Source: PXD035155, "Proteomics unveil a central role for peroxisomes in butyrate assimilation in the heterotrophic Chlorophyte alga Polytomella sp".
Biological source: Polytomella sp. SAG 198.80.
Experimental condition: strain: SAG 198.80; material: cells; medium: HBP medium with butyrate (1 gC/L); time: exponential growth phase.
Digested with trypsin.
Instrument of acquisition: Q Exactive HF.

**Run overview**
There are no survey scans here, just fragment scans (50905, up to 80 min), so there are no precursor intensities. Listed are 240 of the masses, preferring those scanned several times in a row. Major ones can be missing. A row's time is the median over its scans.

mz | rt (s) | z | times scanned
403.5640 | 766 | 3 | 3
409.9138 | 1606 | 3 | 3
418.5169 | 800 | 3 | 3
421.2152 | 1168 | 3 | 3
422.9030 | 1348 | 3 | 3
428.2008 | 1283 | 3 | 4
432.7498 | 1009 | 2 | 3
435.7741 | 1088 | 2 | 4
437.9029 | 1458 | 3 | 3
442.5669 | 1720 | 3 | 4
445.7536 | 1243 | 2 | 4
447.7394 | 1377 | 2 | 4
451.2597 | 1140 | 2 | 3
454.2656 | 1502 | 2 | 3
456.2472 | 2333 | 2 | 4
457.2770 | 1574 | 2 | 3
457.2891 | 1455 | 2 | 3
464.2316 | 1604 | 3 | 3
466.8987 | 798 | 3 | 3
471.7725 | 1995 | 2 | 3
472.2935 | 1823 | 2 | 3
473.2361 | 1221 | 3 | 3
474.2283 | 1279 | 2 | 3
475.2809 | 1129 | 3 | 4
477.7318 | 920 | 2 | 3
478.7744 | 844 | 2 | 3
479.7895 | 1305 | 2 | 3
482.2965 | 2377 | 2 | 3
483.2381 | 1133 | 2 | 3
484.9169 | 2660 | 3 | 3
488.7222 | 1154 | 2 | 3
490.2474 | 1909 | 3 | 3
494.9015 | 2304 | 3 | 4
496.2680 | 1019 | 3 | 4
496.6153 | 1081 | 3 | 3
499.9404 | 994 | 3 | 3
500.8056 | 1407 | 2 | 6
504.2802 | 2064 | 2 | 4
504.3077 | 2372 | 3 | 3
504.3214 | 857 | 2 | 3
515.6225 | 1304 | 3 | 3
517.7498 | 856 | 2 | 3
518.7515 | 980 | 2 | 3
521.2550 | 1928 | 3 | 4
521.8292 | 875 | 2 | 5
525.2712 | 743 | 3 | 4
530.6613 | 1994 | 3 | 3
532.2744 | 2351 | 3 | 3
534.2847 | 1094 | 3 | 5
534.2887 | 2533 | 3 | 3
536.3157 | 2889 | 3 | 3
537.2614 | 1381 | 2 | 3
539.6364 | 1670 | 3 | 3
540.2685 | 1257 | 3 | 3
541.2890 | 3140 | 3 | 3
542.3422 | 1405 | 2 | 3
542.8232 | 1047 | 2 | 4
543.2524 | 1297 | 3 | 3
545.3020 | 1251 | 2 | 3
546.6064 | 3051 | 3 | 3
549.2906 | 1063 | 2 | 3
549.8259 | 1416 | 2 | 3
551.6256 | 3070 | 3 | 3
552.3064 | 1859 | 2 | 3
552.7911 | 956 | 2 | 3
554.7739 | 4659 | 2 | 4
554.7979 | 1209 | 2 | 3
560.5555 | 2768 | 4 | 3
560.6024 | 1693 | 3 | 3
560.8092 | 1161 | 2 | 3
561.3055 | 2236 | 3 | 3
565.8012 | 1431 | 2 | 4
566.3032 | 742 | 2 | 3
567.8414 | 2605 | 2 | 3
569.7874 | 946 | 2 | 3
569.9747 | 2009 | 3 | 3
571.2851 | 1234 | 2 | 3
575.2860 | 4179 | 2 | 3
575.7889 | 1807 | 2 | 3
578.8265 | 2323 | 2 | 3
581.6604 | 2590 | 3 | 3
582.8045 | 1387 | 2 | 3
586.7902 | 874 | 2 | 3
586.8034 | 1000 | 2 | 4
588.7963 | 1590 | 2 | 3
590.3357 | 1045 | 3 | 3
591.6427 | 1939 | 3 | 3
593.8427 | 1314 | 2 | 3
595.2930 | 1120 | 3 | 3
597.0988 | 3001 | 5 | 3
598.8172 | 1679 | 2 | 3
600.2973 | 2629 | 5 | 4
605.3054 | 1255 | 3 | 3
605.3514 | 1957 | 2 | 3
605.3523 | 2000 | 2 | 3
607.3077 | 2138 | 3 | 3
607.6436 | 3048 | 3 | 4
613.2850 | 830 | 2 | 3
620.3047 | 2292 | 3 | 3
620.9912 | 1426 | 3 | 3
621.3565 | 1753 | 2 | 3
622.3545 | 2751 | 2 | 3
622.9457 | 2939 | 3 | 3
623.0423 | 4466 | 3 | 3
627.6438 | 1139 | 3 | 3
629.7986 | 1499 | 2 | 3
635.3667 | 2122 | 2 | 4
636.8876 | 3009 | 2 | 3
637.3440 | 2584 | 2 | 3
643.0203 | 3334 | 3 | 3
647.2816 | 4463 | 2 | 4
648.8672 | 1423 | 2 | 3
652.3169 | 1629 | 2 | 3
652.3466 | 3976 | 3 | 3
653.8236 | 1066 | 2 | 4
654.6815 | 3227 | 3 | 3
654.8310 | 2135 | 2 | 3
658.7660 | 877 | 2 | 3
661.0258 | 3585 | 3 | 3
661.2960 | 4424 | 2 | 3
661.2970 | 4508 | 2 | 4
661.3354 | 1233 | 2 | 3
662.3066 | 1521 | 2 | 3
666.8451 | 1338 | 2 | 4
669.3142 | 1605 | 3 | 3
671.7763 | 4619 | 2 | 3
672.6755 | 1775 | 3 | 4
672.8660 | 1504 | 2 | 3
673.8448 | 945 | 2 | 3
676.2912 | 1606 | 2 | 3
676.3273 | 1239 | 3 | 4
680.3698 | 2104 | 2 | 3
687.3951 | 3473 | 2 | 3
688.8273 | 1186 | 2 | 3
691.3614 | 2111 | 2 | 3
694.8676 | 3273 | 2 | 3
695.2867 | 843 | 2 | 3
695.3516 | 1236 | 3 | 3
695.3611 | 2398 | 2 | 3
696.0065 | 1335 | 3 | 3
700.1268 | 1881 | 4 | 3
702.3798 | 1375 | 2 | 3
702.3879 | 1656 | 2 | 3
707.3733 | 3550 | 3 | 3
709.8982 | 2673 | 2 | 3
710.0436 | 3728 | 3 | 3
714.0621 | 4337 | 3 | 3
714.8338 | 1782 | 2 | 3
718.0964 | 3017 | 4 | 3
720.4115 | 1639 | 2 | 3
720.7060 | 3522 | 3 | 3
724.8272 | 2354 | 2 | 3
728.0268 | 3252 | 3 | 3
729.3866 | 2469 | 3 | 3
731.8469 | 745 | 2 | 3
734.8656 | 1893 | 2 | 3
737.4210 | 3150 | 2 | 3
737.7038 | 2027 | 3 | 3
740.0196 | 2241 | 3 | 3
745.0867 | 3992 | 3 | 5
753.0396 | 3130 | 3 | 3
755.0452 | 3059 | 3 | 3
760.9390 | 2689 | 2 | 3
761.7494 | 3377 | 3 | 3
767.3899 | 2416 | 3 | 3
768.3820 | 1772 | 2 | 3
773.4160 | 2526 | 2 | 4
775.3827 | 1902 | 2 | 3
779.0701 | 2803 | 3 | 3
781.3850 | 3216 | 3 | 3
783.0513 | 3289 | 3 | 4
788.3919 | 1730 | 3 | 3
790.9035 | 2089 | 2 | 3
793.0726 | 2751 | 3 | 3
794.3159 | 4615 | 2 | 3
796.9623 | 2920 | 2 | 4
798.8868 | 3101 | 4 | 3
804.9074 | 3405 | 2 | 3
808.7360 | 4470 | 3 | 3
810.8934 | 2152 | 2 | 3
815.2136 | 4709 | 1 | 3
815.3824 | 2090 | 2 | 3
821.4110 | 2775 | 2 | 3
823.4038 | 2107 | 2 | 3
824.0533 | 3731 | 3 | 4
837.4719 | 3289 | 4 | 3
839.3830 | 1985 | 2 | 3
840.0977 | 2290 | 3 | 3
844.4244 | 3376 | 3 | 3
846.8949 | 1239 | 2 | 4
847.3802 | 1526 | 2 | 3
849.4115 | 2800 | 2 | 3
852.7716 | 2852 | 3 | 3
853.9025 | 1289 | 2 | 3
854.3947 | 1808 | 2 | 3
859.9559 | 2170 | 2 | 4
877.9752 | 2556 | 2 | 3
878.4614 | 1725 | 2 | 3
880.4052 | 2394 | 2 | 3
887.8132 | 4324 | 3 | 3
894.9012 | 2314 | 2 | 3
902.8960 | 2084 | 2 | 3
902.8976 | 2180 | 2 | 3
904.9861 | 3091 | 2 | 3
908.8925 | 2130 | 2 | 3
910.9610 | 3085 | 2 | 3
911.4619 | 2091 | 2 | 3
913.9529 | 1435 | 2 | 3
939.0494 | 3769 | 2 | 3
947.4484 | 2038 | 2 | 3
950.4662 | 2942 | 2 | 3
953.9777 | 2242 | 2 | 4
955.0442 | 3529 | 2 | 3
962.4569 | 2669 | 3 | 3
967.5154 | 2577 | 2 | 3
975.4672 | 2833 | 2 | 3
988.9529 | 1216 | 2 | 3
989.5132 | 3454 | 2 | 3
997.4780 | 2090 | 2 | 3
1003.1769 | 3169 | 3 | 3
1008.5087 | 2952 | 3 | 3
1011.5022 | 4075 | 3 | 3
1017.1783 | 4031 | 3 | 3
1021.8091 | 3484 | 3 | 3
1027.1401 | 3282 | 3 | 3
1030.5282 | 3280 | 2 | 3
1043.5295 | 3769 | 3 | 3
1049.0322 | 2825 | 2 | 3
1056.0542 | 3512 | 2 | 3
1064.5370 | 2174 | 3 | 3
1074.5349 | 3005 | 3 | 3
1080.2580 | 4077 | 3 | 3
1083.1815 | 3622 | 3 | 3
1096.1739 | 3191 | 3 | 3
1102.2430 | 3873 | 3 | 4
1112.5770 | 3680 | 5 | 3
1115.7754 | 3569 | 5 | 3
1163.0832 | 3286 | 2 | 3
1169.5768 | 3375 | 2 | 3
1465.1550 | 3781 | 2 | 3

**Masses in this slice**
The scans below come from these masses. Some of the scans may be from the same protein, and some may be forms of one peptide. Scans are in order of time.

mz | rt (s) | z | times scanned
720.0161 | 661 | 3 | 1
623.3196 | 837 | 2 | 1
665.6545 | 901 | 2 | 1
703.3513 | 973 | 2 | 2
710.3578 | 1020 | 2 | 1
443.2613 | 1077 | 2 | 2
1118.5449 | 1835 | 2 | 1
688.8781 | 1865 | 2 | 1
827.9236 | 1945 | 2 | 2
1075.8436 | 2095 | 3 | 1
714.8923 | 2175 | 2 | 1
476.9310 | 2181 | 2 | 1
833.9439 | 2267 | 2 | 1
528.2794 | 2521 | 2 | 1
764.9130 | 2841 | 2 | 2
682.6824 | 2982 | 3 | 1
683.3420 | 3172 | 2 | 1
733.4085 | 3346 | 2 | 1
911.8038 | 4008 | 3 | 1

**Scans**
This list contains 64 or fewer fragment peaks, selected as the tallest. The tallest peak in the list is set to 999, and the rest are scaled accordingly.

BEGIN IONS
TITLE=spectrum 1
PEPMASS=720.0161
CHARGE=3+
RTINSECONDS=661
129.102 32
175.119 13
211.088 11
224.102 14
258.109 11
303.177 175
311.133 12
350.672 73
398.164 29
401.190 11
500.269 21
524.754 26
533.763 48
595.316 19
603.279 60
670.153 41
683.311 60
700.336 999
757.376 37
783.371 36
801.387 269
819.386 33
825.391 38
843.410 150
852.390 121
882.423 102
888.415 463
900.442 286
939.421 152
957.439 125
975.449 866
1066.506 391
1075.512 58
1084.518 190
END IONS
Ranked matches:
- KIEEAQGSGPSVSSTPNADQR	0.99
From: J domain-containing protein (PPAR00522_LOCUS6039, A0A7S0UVL7, Polytomella parva)
Marked peaks:
700.336 y6
975.449 y9
888.415 y8
1066.506 b11-H2O
900.442 b9
801.387 y7
1084.518 b11
303.177 y2
843.410 b8
957.439 y9-H2O
882.423 b9-H2O
350.672 y6^2
603.279 y5
683.311 y6-NH3
533.763 b11-H2O^2
783.371 y7-H2O
398.164 internal-PNAD
500.269 b4
175.119 y1
401.190 y7^2

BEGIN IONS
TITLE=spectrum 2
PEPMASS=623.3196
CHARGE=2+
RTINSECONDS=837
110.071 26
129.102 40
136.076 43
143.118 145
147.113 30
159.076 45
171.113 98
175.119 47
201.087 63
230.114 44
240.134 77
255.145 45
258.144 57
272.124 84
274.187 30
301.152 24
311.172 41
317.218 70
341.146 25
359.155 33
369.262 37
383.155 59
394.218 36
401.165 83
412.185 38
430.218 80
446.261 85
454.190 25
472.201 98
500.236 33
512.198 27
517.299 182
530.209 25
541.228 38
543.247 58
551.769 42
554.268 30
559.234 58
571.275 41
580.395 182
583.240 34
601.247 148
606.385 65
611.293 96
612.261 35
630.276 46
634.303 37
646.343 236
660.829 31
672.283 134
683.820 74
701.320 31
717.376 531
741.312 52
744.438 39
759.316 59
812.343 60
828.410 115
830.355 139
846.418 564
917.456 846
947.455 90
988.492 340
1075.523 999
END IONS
Ranked matches:
- AVSAAEAEAEAVK	0.99
From: Major facilitator superfamily (MFS) profile domain-containing protein (PPAR00522_LOCUS13057, A0A7S0YI33, Polytomella parva)
Marked peaks:
1075.523 y11
917.456 y9
846.418 y8
717.376 y7
988.492 y10
646.343 y6
517.299 y5
143.118 a2
828.410 y8-H2O
171.113 b2
446.261 y4
272.124 internal-AAE
401.165 internal-AEAE
240.134 b3-H2O
317.218 y3
201.087 internal-AE
258.144 b3
159.076 internal-SA
230.114 internal-SAA
311.172 b4-H2O
129.102 y1-H2O
359.155 internal-SAAE
147.113 y1

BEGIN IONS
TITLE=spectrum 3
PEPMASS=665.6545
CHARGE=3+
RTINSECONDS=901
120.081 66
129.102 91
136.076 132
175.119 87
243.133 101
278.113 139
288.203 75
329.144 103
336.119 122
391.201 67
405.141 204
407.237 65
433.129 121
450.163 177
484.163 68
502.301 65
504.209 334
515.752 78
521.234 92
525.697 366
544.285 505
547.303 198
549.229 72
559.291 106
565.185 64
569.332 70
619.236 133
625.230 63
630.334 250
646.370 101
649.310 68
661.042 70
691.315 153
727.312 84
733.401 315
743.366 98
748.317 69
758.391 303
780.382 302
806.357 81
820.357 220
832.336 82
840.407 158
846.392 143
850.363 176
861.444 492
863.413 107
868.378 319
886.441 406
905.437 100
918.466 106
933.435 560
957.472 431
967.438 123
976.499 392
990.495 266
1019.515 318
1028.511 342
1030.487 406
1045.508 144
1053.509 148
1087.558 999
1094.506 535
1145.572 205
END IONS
Ranked matches:
- TGYESSTAAVAAQQAQQAGR	0.90
From: J domain-containing protein (PPAR00522_LOCUS6039, A0A7S0UVL7, Polytomella parva)
Marked peaks:
957.472 y9
886.441 y8
1028.511 y10
868.378 b9
758.391 y7
630.334 y6
850.363 b9-H2O
136.076 imm Y
967.438 b10
559.291 y5
175.119 y1

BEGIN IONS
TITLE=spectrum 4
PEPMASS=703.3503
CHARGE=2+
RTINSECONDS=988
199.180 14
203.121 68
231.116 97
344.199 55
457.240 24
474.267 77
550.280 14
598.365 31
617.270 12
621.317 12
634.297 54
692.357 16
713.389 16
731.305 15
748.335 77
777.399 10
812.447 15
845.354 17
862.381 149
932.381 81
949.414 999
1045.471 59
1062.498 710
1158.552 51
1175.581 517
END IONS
Ranked matches:
- MVIISNNC(+57.02)PTTR	0.99
From: Ribosomal protein eL8/eL30/eS12/Gadd45 domain-containing protein (PPAR00522_LOCUS7773, A0A7S0YE62, Polytomella parva)
Marked peaks:
949.414 y8
1062.498 y9
1175.581 y10
862.381 y7
231.116 b2
932.381 y8-NH3
474.267 y4
748.335 y6
203.121 a2
1045.471 y9-NH3
344.199 b3
634.297 y5
1158.552 y10-NH3
457.240 y4-NH3
845.354 y7-NH3
617.270 y5-NH3

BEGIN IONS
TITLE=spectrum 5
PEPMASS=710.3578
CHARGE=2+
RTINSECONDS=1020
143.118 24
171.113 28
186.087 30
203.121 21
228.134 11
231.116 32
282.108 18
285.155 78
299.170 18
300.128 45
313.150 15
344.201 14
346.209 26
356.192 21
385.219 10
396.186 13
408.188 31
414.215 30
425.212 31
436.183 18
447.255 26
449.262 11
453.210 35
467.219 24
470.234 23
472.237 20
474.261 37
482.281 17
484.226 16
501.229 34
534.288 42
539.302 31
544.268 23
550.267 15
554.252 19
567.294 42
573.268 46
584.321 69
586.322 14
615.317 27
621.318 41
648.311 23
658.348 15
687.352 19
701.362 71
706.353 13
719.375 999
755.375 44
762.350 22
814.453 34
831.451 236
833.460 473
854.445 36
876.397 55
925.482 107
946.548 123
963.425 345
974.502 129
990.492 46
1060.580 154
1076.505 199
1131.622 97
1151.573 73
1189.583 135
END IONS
Relative to scan 4, the neutral mass is about 14.02 Da heavier. Recurring here: scan 4's b2, b3 and y4. Shifted by that mass: that scan's y5 to 648.311, y6 to 762.350, y7 to 876.397, y8 to 963.425, y9 to 1076.505.
Ranked matches:
- MVIISNNC(+71.04)PTTR	0.90
From: Ribosomal protein eL8/eL30/eS12/Gadd45 domain-containing protein (PPAR00522_LOCUS7773, A0A7S0YE62, Polytomella parva)
Marked peaks:
963.425 y8
1076.505 y9
1189.583 y10
701.362 precursor-H2O^2
876.397 y7
755.375 b7-NH3
474.261 y4
231.116 b2
648.311 y5
762.350 y6
203.121 a2
658.348 b6
344.201 b3

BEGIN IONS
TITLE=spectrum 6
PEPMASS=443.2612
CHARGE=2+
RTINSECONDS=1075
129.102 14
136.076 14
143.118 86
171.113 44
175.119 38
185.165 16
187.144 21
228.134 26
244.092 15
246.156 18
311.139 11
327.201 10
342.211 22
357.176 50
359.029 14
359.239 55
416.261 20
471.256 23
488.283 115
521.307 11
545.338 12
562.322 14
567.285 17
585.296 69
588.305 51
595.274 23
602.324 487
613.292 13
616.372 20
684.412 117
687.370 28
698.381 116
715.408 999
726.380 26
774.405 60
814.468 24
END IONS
Ranked matches:
- AVLNELAR	0.99
From: Major facilitator superfamily (MFS) profile domain-containing protein (PPAR00522_LOCUS13057, A0A7S0YI33, Polytomella parva)
Marked peaks:
715.408 y6
602.324 y5
698.381 y6-NH3
488.283 y4
143.118 a2
585.296 y5-NH3
359.239 y3
357.176 internal-LNE
171.113 b2
175.119 y1
228.134 internal-LN
471.256 y4-NH3
342.211 y3-NH3
246.156 y2
244.092 internal-NE
327.201 internal-VLN

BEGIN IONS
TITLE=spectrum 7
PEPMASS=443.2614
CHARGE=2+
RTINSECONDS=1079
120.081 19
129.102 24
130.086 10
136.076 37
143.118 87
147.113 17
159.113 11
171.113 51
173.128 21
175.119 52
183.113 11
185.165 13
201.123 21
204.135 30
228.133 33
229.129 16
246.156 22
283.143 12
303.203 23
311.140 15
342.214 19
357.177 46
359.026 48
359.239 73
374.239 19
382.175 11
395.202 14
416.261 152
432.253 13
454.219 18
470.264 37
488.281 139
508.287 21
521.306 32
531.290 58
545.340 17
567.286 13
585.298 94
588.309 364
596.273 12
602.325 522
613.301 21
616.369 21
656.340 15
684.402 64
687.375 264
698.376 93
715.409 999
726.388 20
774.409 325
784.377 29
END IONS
The same precursor as scan 6 and at about the same time. The peaks in common include that scan's b2, y1, y2, y3, y4, y5 and y6.
Ranked matches:
- AVLNELAR	0.99
From: Major facilitator superfamily (MFS) profile domain-containing protein (PPAR00522_LOCUS13057, A0A7S0YI33, Polytomella parva)
Marked peaks:
715.409 y6
602.325 y5
488.281 y4
585.298 y5-NH3
698.376 y6-NH3
143.118 a2
359.239 y3
175.119 y1
171.113 b2
357.177 internal-LNE
228.133 internal-LN
246.156 y2
342.214 y3-NH3
229.129 y2-NH3

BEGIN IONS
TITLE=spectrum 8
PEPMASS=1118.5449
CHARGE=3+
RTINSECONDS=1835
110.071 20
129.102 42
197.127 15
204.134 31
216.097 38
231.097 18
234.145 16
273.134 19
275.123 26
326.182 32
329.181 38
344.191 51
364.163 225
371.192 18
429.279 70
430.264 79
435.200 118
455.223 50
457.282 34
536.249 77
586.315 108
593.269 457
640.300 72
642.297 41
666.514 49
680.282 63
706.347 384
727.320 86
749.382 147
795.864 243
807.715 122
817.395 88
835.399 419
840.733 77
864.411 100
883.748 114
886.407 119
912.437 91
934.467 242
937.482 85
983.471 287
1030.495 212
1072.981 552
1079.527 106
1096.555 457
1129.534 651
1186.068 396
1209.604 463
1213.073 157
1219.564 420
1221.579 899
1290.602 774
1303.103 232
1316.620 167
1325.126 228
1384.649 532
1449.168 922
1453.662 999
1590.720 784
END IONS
Ranked matches:
- KSQIEYYALLSGSSVHHYAGNNVELGTAC(+57.02)GK	0.99
From: Ribosomal protein eL8/eL30/eS12/Gadd45 domain-containing protein (PPAR00522_LOCUS7773, A0A7S0YE62, Polytomella parva)
Marked peaks:
1453.662 y14
1449.168 y27^2
1221.579 y24^2
1590.720 y15
1290.602 y13
1129.534 y22^2
1072.981 y21^2
1384.649 y26^2
593.269 y6
1096.555 b9
1219.564 y12
835.399 y8
1186.068 y23^2
706.347 y7
983.471 b8
795.864 y15^2
934.467 y9
1303.103 y25^2
364.163 y3
1030.495 y10-H2O
1213.073 y24-NH3^2
749.382 b6
435.200 y4
586.315 b5
1079.527 b9-NH3
864.411 y16^2
912.437 b7
817.395 y8-H2O
536.249 y5
429.279 a4
344.191 b3
129.102 y1-H2O
329.181 internal-SQI
216.097 internal-SQ
457.282 b4
326.182 b3-H2O
204.134 y2
275.123 internal-HH
110.071 imm H
371.192 internal-QIE

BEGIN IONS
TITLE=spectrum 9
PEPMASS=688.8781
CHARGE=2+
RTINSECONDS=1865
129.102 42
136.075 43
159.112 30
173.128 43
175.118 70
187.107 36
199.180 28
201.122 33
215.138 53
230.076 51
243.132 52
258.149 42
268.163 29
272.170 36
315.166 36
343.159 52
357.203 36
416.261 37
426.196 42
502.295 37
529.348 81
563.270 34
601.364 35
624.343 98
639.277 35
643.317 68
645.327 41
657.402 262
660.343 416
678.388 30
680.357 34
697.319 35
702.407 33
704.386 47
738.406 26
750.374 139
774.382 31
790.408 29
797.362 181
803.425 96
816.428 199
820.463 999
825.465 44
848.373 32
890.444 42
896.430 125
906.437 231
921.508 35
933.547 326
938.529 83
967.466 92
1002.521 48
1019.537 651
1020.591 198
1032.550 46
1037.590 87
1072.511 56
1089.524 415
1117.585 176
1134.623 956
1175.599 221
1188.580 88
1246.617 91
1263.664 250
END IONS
Ranked matches:
- IENSLYQIQIR	0.99
From: Transmembrane 9 superfamily member (PPAR00522_LOCUS17854, A0A7S0VFI0, Polytomella parva)
Marked peaks:
820.463 y6
1134.623 y9
933.547 y7
657.402 y5
1263.664 y10
1020.591 y8
1117.585 y9-NH3
529.348 y4
175.118 y1
215.138 a2
243.132 b2
173.128 internal-SL-CO
136.075 imm Y
426.196 b4-H2O
416.261 y3
315.166 internal-NSL
201.122 internal-SL

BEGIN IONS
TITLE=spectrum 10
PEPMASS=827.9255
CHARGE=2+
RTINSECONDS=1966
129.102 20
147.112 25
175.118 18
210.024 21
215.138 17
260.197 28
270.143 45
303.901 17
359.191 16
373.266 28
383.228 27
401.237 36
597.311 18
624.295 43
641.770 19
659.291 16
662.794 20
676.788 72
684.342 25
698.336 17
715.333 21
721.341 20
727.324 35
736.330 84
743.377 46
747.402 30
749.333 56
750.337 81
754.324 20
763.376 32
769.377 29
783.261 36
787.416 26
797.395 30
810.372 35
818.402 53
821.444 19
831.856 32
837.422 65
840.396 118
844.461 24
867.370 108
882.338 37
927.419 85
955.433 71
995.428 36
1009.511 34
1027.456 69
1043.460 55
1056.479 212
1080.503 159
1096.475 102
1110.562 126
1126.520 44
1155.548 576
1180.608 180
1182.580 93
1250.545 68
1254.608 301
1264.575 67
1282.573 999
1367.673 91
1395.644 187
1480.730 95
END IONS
Ranked matches:
- VSTLVVTDAGDSDILK + a sodium ion in place of a proton (+21.982 Da) (site open)	0.90
From: Ribosomal protein eL8/eL30/eS12/Gadd45 domain-containing protein (PPAR00522_LOCUS7773, A0A7S0YE62, Polytomella parva)
Marked peaks:
1282.573 b13
1155.548 y11
1254.608 y12
1056.479 y10
1395.644 b14
840.396 y8
955.433 y9
1264.575 b13-H2O
270.143 b3-H2O
401.237 b4
769.377 y7
260.197 y2
383.228 b4-H2O
147.112 y1
684.342 y13^2
129.102 y1-H2O
597.311 y5
215.138 internal-TL

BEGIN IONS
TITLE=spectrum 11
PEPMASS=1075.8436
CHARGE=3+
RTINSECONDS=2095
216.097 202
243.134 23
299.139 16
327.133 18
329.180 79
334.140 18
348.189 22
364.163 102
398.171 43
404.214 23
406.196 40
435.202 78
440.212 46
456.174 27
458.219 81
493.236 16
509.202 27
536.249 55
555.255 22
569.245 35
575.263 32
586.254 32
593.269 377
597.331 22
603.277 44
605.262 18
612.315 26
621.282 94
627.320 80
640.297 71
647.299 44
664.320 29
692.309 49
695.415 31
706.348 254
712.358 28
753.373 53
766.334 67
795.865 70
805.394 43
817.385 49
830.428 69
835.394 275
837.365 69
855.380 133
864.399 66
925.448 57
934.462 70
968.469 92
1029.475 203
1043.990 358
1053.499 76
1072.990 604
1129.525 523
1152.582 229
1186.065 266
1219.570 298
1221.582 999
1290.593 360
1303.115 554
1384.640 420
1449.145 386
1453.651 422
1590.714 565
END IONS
Against scan 8, this peptide measures about 128.10 Da lighter. Shared peaks include scan 8's y16^2, y21^2, y22^2, y23^2, y24^2, y25^2, y26^2 and y27^2. Moved by the same mass: that scan's b4 to 329.180 (b3 here), b5 to 458.219 (b4 here), b6 to 621.282 (b5 here), b8 to 855.380 (b7 here), b9 to 968.469 (b8 here).
Ranked matches:
- SQIEYYALLSGSSVHHYAGNNVELGTAC(+57.02)GK	0.99
From: Ribosomal protein eL8/eL30/eS12/Gadd45 domain-containing protein (PPAR00522_LOCUS7773, A0A7S0YE62, Polytomella parva)
Marked peaks:
1221.582 y24^2
1072.990 y21^2
1590.714 y15
1303.115 y25^2
1129.525 y22^2
1453.651 y14
1384.640 y26^2
1449.145 y27^2
593.269 y6
1290.593 y13
1219.570 y12
835.394 y8
1186.065 y23^2
706.348 y7
1029.475 y20^2
216.097 b2
855.380 b7
364.163 y3
621.282 b5
968.469 b8
458.219 b4
329.180 b3
435.202 y4
934.462 y9
795.865 y15^2
837.365 b7-H2O
766.334 b6-H2O
864.399 y16^2
536.249 y5
817.385 y8-H2O
440.212 b4-H2O
603.277 b5-H2O
398.171 internal-YYA
406.196 internal-IEY
575.263 y6-H2O
456.174 internal-EYY
243.134 internal-IE
348.189 internal-YAL
327.133 internal-YY
299.139 internal-YY-CO

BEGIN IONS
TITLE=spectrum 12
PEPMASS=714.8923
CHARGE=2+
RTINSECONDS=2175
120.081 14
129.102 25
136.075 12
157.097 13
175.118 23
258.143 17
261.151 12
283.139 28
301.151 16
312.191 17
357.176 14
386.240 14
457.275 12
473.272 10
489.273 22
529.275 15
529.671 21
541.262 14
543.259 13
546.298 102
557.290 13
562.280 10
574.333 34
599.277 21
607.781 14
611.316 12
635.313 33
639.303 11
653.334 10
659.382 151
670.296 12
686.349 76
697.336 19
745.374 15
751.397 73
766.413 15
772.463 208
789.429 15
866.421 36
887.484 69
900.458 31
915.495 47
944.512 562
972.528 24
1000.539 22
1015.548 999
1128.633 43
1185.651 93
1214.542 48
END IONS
Ranked matches:
- GVSGIAGDILGSQVR	0.99
From: Major facilitator superfamily (MFS) profile domain-containing protein (PPAR00522_LOCUS13057, A0A7S0YI33, Polytomella parva)
Marked peaks:
1015.548 y10
944.512 y9
772.463 y7
659.382 y6
546.298 y5
1185.651 y12
887.484 y8
1128.633 y11
283.139 b4-H2O
129.102 a2
175.118 y1
489.273 y4
258.143 internal-SGI
301.151 b4
529.275 y5-NH3
357.176 internal-IAGD
157.097 b2
639.303 b8-H2O

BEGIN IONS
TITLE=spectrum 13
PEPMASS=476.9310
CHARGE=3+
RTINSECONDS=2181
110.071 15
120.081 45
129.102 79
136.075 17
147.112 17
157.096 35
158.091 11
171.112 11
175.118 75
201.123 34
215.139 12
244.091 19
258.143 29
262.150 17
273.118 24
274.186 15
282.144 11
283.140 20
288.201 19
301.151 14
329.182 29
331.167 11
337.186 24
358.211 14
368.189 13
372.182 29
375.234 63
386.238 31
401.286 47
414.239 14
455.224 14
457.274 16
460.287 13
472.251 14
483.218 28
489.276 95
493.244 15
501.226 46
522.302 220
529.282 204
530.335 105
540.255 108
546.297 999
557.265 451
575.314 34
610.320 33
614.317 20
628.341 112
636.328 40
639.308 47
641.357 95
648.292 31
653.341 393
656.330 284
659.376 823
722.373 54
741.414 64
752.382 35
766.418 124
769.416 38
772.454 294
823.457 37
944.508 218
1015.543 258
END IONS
The same neutral mass as scan 12, at another charge and at about the same time. Recurring here: scan 12's b4, y1, y4, y5, y6, y7, y9 and y10.
Ranked matches:
- GVSGIAGDILGSQVR	0.99
From: Major facilitator superfamily (MFS) profile domain-containing protein (PPAR00522_LOCUS13057, A0A7S0YI33, Polytomella parva)
Marked peaks:
546.297 y5
659.376 y6
772.454 y7
1015.543 y10
944.508 y9
529.282 y5-NH3
628.341 y13-NH3^2
489.276 y4
129.102 a2
175.118 y1
639.308 b8-H2O
752.382 b9-H2O
157.096 b2
386.238 a5
258.143 internal-SGI
329.182 internal-SGIA
273.118 internal-GSQ
283.140 b4-H2O
244.091 internal-AGD
274.186 y2
301.151 b4
472.251 y4-NH3
414.239 b5
171.112 internal-GI
158.091 y1-NH3

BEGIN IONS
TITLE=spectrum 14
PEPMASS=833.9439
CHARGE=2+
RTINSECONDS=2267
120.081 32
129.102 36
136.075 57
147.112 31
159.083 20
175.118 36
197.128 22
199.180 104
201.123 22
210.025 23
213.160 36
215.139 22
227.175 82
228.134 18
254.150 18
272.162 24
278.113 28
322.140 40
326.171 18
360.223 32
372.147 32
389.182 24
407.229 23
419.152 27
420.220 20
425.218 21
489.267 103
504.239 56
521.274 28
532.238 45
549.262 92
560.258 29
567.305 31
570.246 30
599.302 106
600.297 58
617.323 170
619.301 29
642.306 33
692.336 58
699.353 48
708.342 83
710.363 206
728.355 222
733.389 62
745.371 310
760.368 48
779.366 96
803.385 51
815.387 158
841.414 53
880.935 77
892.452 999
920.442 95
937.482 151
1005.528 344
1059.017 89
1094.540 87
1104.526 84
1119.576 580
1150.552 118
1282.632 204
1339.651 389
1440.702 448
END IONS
Ranked matches:
- ILTGYNIFQQENVK	0.99
From: Uncharacterized protein (PPAR00522_LOCUS8810, A0A7S0YEU9, Polytomella parva)
Marked peaks:
892.452 y7
1119.576 y9
1440.702 y12
1339.651 y11
1005.528 y8
745.371 y6
728.355 y6-NH3
1282.632 y10
617.323 y5
199.180 a2
489.267 y4
227.175 b2
600.297 y5-NH3
136.075 imm Y
322.140 internal-TGY
129.102 y1-H2O
360.223 y3
372.147 internal-QEN
120.081 imm F
147.112 y1
278.113 internal-YN
272.162 internal-LTG
215.139 internal-LT
197.128 internal-LT-H2O
254.150 internal-LTG-H2O
228.134 internal-NI

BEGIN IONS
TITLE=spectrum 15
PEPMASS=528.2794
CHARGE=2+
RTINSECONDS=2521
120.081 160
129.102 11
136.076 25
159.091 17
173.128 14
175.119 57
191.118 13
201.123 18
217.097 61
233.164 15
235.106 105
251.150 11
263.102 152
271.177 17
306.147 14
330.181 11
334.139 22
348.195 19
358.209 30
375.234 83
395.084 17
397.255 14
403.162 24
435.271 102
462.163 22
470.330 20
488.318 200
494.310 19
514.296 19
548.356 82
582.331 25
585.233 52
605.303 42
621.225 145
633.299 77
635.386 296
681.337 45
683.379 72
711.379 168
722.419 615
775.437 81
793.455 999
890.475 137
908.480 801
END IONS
Ranked matches:
- FDASFLSLR	0.99
From: Major facilitator superfamily (MFS) profile domain-containing protein (PPAR00522_LOCUS13057, A0A7S0YI33, Polytomella parva)
Marked peaks:
793.455 y7
908.480 y8
722.419 y6
635.386 y5
488.318 y4
120.081 imm F
263.102 b2
890.475 y8-H2O
235.106 a2
375.234 y3
775.437 y7-H2O
175.119 y1
358.209 y3-NH3
403.162 b4-H2O
334.139 b3
201.123 internal-LS
271.177 y2-NH3
306.147 a3
173.128 internal-LS-CO

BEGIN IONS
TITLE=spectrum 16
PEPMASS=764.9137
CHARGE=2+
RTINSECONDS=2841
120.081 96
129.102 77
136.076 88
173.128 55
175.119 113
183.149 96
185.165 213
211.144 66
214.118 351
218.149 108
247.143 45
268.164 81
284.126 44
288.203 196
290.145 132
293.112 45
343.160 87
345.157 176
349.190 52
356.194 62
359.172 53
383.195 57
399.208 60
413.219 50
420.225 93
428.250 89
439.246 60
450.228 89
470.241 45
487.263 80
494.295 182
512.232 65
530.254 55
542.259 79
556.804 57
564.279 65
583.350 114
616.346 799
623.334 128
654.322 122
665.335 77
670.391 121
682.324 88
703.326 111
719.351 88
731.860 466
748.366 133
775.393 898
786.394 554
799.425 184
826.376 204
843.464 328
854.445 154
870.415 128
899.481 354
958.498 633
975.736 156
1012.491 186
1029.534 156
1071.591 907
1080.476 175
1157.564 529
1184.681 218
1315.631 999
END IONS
Ranked matches:
- VNMILDNLPVAMAK	0.99
From: Transmembrane 9 superfamily member (PPAR00522_LOCUS17854, A0A7S0VFI0, Polytomella parva)
Marked peaks:
1071.591 y10
616.346 y6
958.498 y9
214.118 b2
843.464 y8
1184.681 y11
345.157 b3
218.149 y2
420.225 y4
343.160 internal-LDN
268.164 internal-PVA
129.102 y1-H2O
399.208 internal-PVAM
359.172 internal-NMI
349.190 y3
470.241 internal-PVAMA

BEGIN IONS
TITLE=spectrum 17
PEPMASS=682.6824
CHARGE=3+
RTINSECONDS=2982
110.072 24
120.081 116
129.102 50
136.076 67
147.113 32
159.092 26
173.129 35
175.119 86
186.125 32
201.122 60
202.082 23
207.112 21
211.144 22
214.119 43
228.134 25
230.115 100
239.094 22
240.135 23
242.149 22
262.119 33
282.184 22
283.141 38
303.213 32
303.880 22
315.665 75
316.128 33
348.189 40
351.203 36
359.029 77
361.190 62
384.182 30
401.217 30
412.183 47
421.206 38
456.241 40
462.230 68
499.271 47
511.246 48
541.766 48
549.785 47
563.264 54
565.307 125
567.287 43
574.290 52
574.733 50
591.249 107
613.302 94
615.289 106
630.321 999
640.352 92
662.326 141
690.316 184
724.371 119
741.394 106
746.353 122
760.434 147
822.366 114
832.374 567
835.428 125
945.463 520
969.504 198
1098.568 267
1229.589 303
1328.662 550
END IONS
Ranked matches:
- SNGGIVNVFNVLSDPANNSK	0.90
From: Major facilitator superfamily (MFS) profile domain-containing protein (PPAR00522_LOCUS13057, A0A7S0YI33, Polytomella parva)
Marked peaks:
630.321 y6
832.374 y8
945.463 y9
724.371 b8-NH3
120.081 imm F
741.394 b8
613.302 y6-NH3
315.665 y6^2
462.230 y4
361.190 internal-NVF
201.122 internal-LS
129.102 y1-H2O
511.246 b6-NH3
412.183 b5-NH3
214.119 internal-VN
348.189 y3
283.141 internal-PAN
173.129 internal-LS-CO
262.119 internal-FN
316.128 b4
147.113 y1
186.125 internal-VN-CO
228.134 internal-GGI
202.082 b2

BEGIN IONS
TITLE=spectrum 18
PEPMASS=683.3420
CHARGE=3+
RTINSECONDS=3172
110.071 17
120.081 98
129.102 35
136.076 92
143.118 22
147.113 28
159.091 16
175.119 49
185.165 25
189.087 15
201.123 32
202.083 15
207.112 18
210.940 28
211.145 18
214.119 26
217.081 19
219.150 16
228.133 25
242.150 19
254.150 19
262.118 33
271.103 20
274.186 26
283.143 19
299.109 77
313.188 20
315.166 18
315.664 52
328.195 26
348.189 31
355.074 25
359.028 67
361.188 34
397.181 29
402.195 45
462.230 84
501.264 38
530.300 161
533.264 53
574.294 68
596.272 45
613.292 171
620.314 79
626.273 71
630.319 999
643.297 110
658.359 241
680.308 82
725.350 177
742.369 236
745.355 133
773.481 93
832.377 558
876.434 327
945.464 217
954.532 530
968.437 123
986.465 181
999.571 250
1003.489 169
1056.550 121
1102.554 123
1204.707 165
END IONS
Ranked matches:
- SN(+0.98)GGIVNVFNVLSDPANNSK selected as M+1	0.70
- SNGGIVN(+0.98)VFNVLSDPANNSK selected as M+1	0.20
From: Major facilitator superfamily (MFS) profile domain-containing protein (PPAR00522_LOCUS13057, A0A7S0YI33, Polytomella parva)
Marked peaks (top candidate):
630.319 y6
832.377 y8
742.369 b8
945.464 y9
986.465 b10-NH3
725.350 b8-NH3
613.292 y6-NH3
1003.489 b10
745.355 y7
1102.554 b11
643.297 b7
120.081 imm F
462.230 y4
626.273 b7-NH3
533.264 y5
315.664 y6^2
129.102 y1-H2O
361.188 internal-NVF
262.118 internal-FN
201.123 internal-LS
348.189 y3
397.181 internal-PANN
147.113 y1
214.119 internal-VN
228.133 internal-GGI
313.188 internal-VNV
202.083 internal-NS

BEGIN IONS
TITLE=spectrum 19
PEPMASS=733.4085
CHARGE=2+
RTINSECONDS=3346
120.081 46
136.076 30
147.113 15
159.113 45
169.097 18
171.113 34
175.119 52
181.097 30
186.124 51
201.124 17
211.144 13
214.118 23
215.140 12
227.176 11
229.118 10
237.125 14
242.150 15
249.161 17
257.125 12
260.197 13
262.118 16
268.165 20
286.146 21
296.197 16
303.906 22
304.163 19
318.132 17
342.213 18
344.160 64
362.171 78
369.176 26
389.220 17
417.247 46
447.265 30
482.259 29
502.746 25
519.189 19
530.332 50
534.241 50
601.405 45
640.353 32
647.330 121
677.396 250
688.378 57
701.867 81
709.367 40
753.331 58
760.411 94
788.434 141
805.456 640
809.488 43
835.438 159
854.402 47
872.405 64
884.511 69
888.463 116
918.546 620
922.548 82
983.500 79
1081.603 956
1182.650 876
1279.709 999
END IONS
Ranked matches:
- SVPTYIQFILER	0.99
From: Uncharacterized protein (PPAR00522_LOCUS8810, A0A7S0YEU9, Polytomella parva)
Marked peaks:
1279.709 y10
1081.603 y8
1182.650 y9
805.456 y6
918.546 y7
677.396 y5
788.434 y6-NH3
362.171 internal-PTY
344.160 internal-PTY-H2O
175.119 y1
530.332 y4
417.247 y3
120.081 imm F
159.113 a2
640.353 y10^2
136.076 imm Y
286.146 y2-H2O
304.163 y2
169.097 b2-H2O
389.220 internal-IQF
242.150 internal-IQ
227.176 internal-IL

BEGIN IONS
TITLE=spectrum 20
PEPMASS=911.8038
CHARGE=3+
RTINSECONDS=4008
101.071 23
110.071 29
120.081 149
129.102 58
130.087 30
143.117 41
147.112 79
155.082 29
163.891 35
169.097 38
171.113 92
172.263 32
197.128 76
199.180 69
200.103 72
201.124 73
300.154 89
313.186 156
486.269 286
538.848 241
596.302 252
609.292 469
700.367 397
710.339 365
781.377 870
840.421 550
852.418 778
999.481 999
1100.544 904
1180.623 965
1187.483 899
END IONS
Ranked matches:
- QALATAGMLLGSTIASFTFAATGQNYK	0.90
From: Major facilitator superfamily (MFS) profile domain-containing protein (PPAR00522_LOCUS13057, A0A7S0YI33, Polytomella parva)
Marked peaks:
999.481 y9
1100.544 y10
781.377 y7
852.418 y8
840.421 b9-NH3
609.292 y5
710.339 y6
596.302 b7-NH3
313.186 b3
120.081 imm F
171.113 internal-LG
147.112 y1
200.103 b2
129.102 y1-H2O
143.117 internal-LG-CO
130.087 y1-NH3
101.071 a1

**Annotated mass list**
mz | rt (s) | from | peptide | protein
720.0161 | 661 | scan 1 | KIEEAQGSGPSVSSTPNADQR | J domain-containing protein (A0A7S0UVL7)
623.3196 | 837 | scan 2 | AVSAAEAEAEAVK | Major facilitator superfamily (MFS) profile domain-containing protein (A0A7S0YI33)
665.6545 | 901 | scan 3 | TGYESSTAAVAAQQAQQAGR | J domain-containing protein (A0A7S0UVL7)
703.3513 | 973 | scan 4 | MVIISNNC(+57.02)PTTR | Ribosomal protein eL8/eL30/eS12/Gadd45 domain-containing protein (A0A7S0YE62)
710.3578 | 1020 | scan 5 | MVIISNNC(+71.04)PTTR | Ribosomal protein eL8/eL30/eS12/Gadd45 domain-containing protein (A0A7S0YE62)
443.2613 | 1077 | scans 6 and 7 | AVLNELAR | Major facilitator superfamily (MFS) profile domain-containing protein (A0A7S0YI33)
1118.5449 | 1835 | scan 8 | KSQIEYYALLSGSSVHHYAGNNVELGTAC(+57.02)GK | Ribosomal protein eL8/eL30/eS12/Gadd45 domain-containing protein (A0A7S0YE62)
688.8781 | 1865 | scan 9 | IENSLYQIQIR | Transmembrane 9 superfamily member (A0A7S0VFI0)
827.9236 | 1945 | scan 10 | VSTLVVTDAGDSDILK with a sodium ion in place of a proton (+21.982 Da); the site is not settled | Ribosomal protein eL8/eL30/eS12/Gadd45 domain-containing protein (A0A7S0YE62)
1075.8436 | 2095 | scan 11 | SQIEYYALLSGSSVHHYAGNNVELGTAC(+57.02)GK | Ribosomal protein eL8/eL30/eS12/Gadd45 domain-containing protein (A0A7S0YE62)
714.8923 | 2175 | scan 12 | GVSGIAGDILGSQVR | Major facilitator superfamily (MFS) profile domain-containing protein (A0A7S0YI33)
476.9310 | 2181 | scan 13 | GVSGIAGDILGSQVR | Major facilitator superfamily (MFS) profile domain-containing protein (A0A7S0YI33)
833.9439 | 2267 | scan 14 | ILTGYNIFQQENVK | Uncharacterized protein (A0A7S0YEU9)
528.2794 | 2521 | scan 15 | FDASFLSLR | Major facilitator superfamily (MFS) profile domain-containing protein (A0A7S0YI33)
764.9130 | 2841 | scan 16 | VNMILDNLPVAMAK | Transmembrane 9 superfamily member (A0A7S0VFI0)
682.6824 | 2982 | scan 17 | SNGGIVNVFNVLSDPANNSK | Major facilitator superfamily (MFS) profile domain-containing protein (A0A7S0YI33)
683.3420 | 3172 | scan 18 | SN(+0.98)GGIVNVFNVLSDPANNSK selected as M+1 (uncertain) | Major facilitator superfamily (MFS) profile domain-containing protein (A0A7S0YI33)
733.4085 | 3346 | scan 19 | SVPTYIQFILER | Uncharacterized protein (A0A7S0YEU9)
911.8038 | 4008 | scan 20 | QALATAGMLLGSTIASFTFAATGQNYK | Major facilitator superfamily (MFS) profile domain-containing protein (A0A7S0YI33)

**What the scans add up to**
- Scans 1 and 3: 2 peptides of J domain-containing protein (PPAR00522_LOCUS6039, A0A7S0UVL7, Polytomella parva). These scans cover residues 52-72 and 185-204 of its 393 residues.
- Scans 2, 6, 7, 12, 13, 15, 17, 18 and 20: 6 peptides of Major facilitator superfamily (MFS) profile domain-containing protein (PPAR00522_LOCUS13057, A0A7S0YI33, Polytomella parva). These scans cover residues 80-99, 152-166, 221-228, 242-268, 315-327 and 360-368 of its 555 residues.
- Scans 4, 5, 8, 10 and 11: 4 peptides of Ribosomal protein eL8/eL30/eS12/Gadd45 domain-containing protein (PPAR00522_LOCUS7773, A0A7S0YE62, Polytomella parva). These scans cover residues 45-87 and 91-106 of its 109 residues.
- Scans 9 and 16: 2 peptides of Transmembrane 9 superfamily member (PPAR00522_LOCUS17854, A0A7S0VFI0, Polytomella parva). These scans cover residues 83-93 and 125-138 of its 640 residues.
- Scans 14 and 19: 2 peptides of Uncharacterized protein (PPAR00522_LOCUS8810, A0A7S0YEU9, Polytomella parva). These scans cover residues 84-95 and 152-165 of its 236 residues.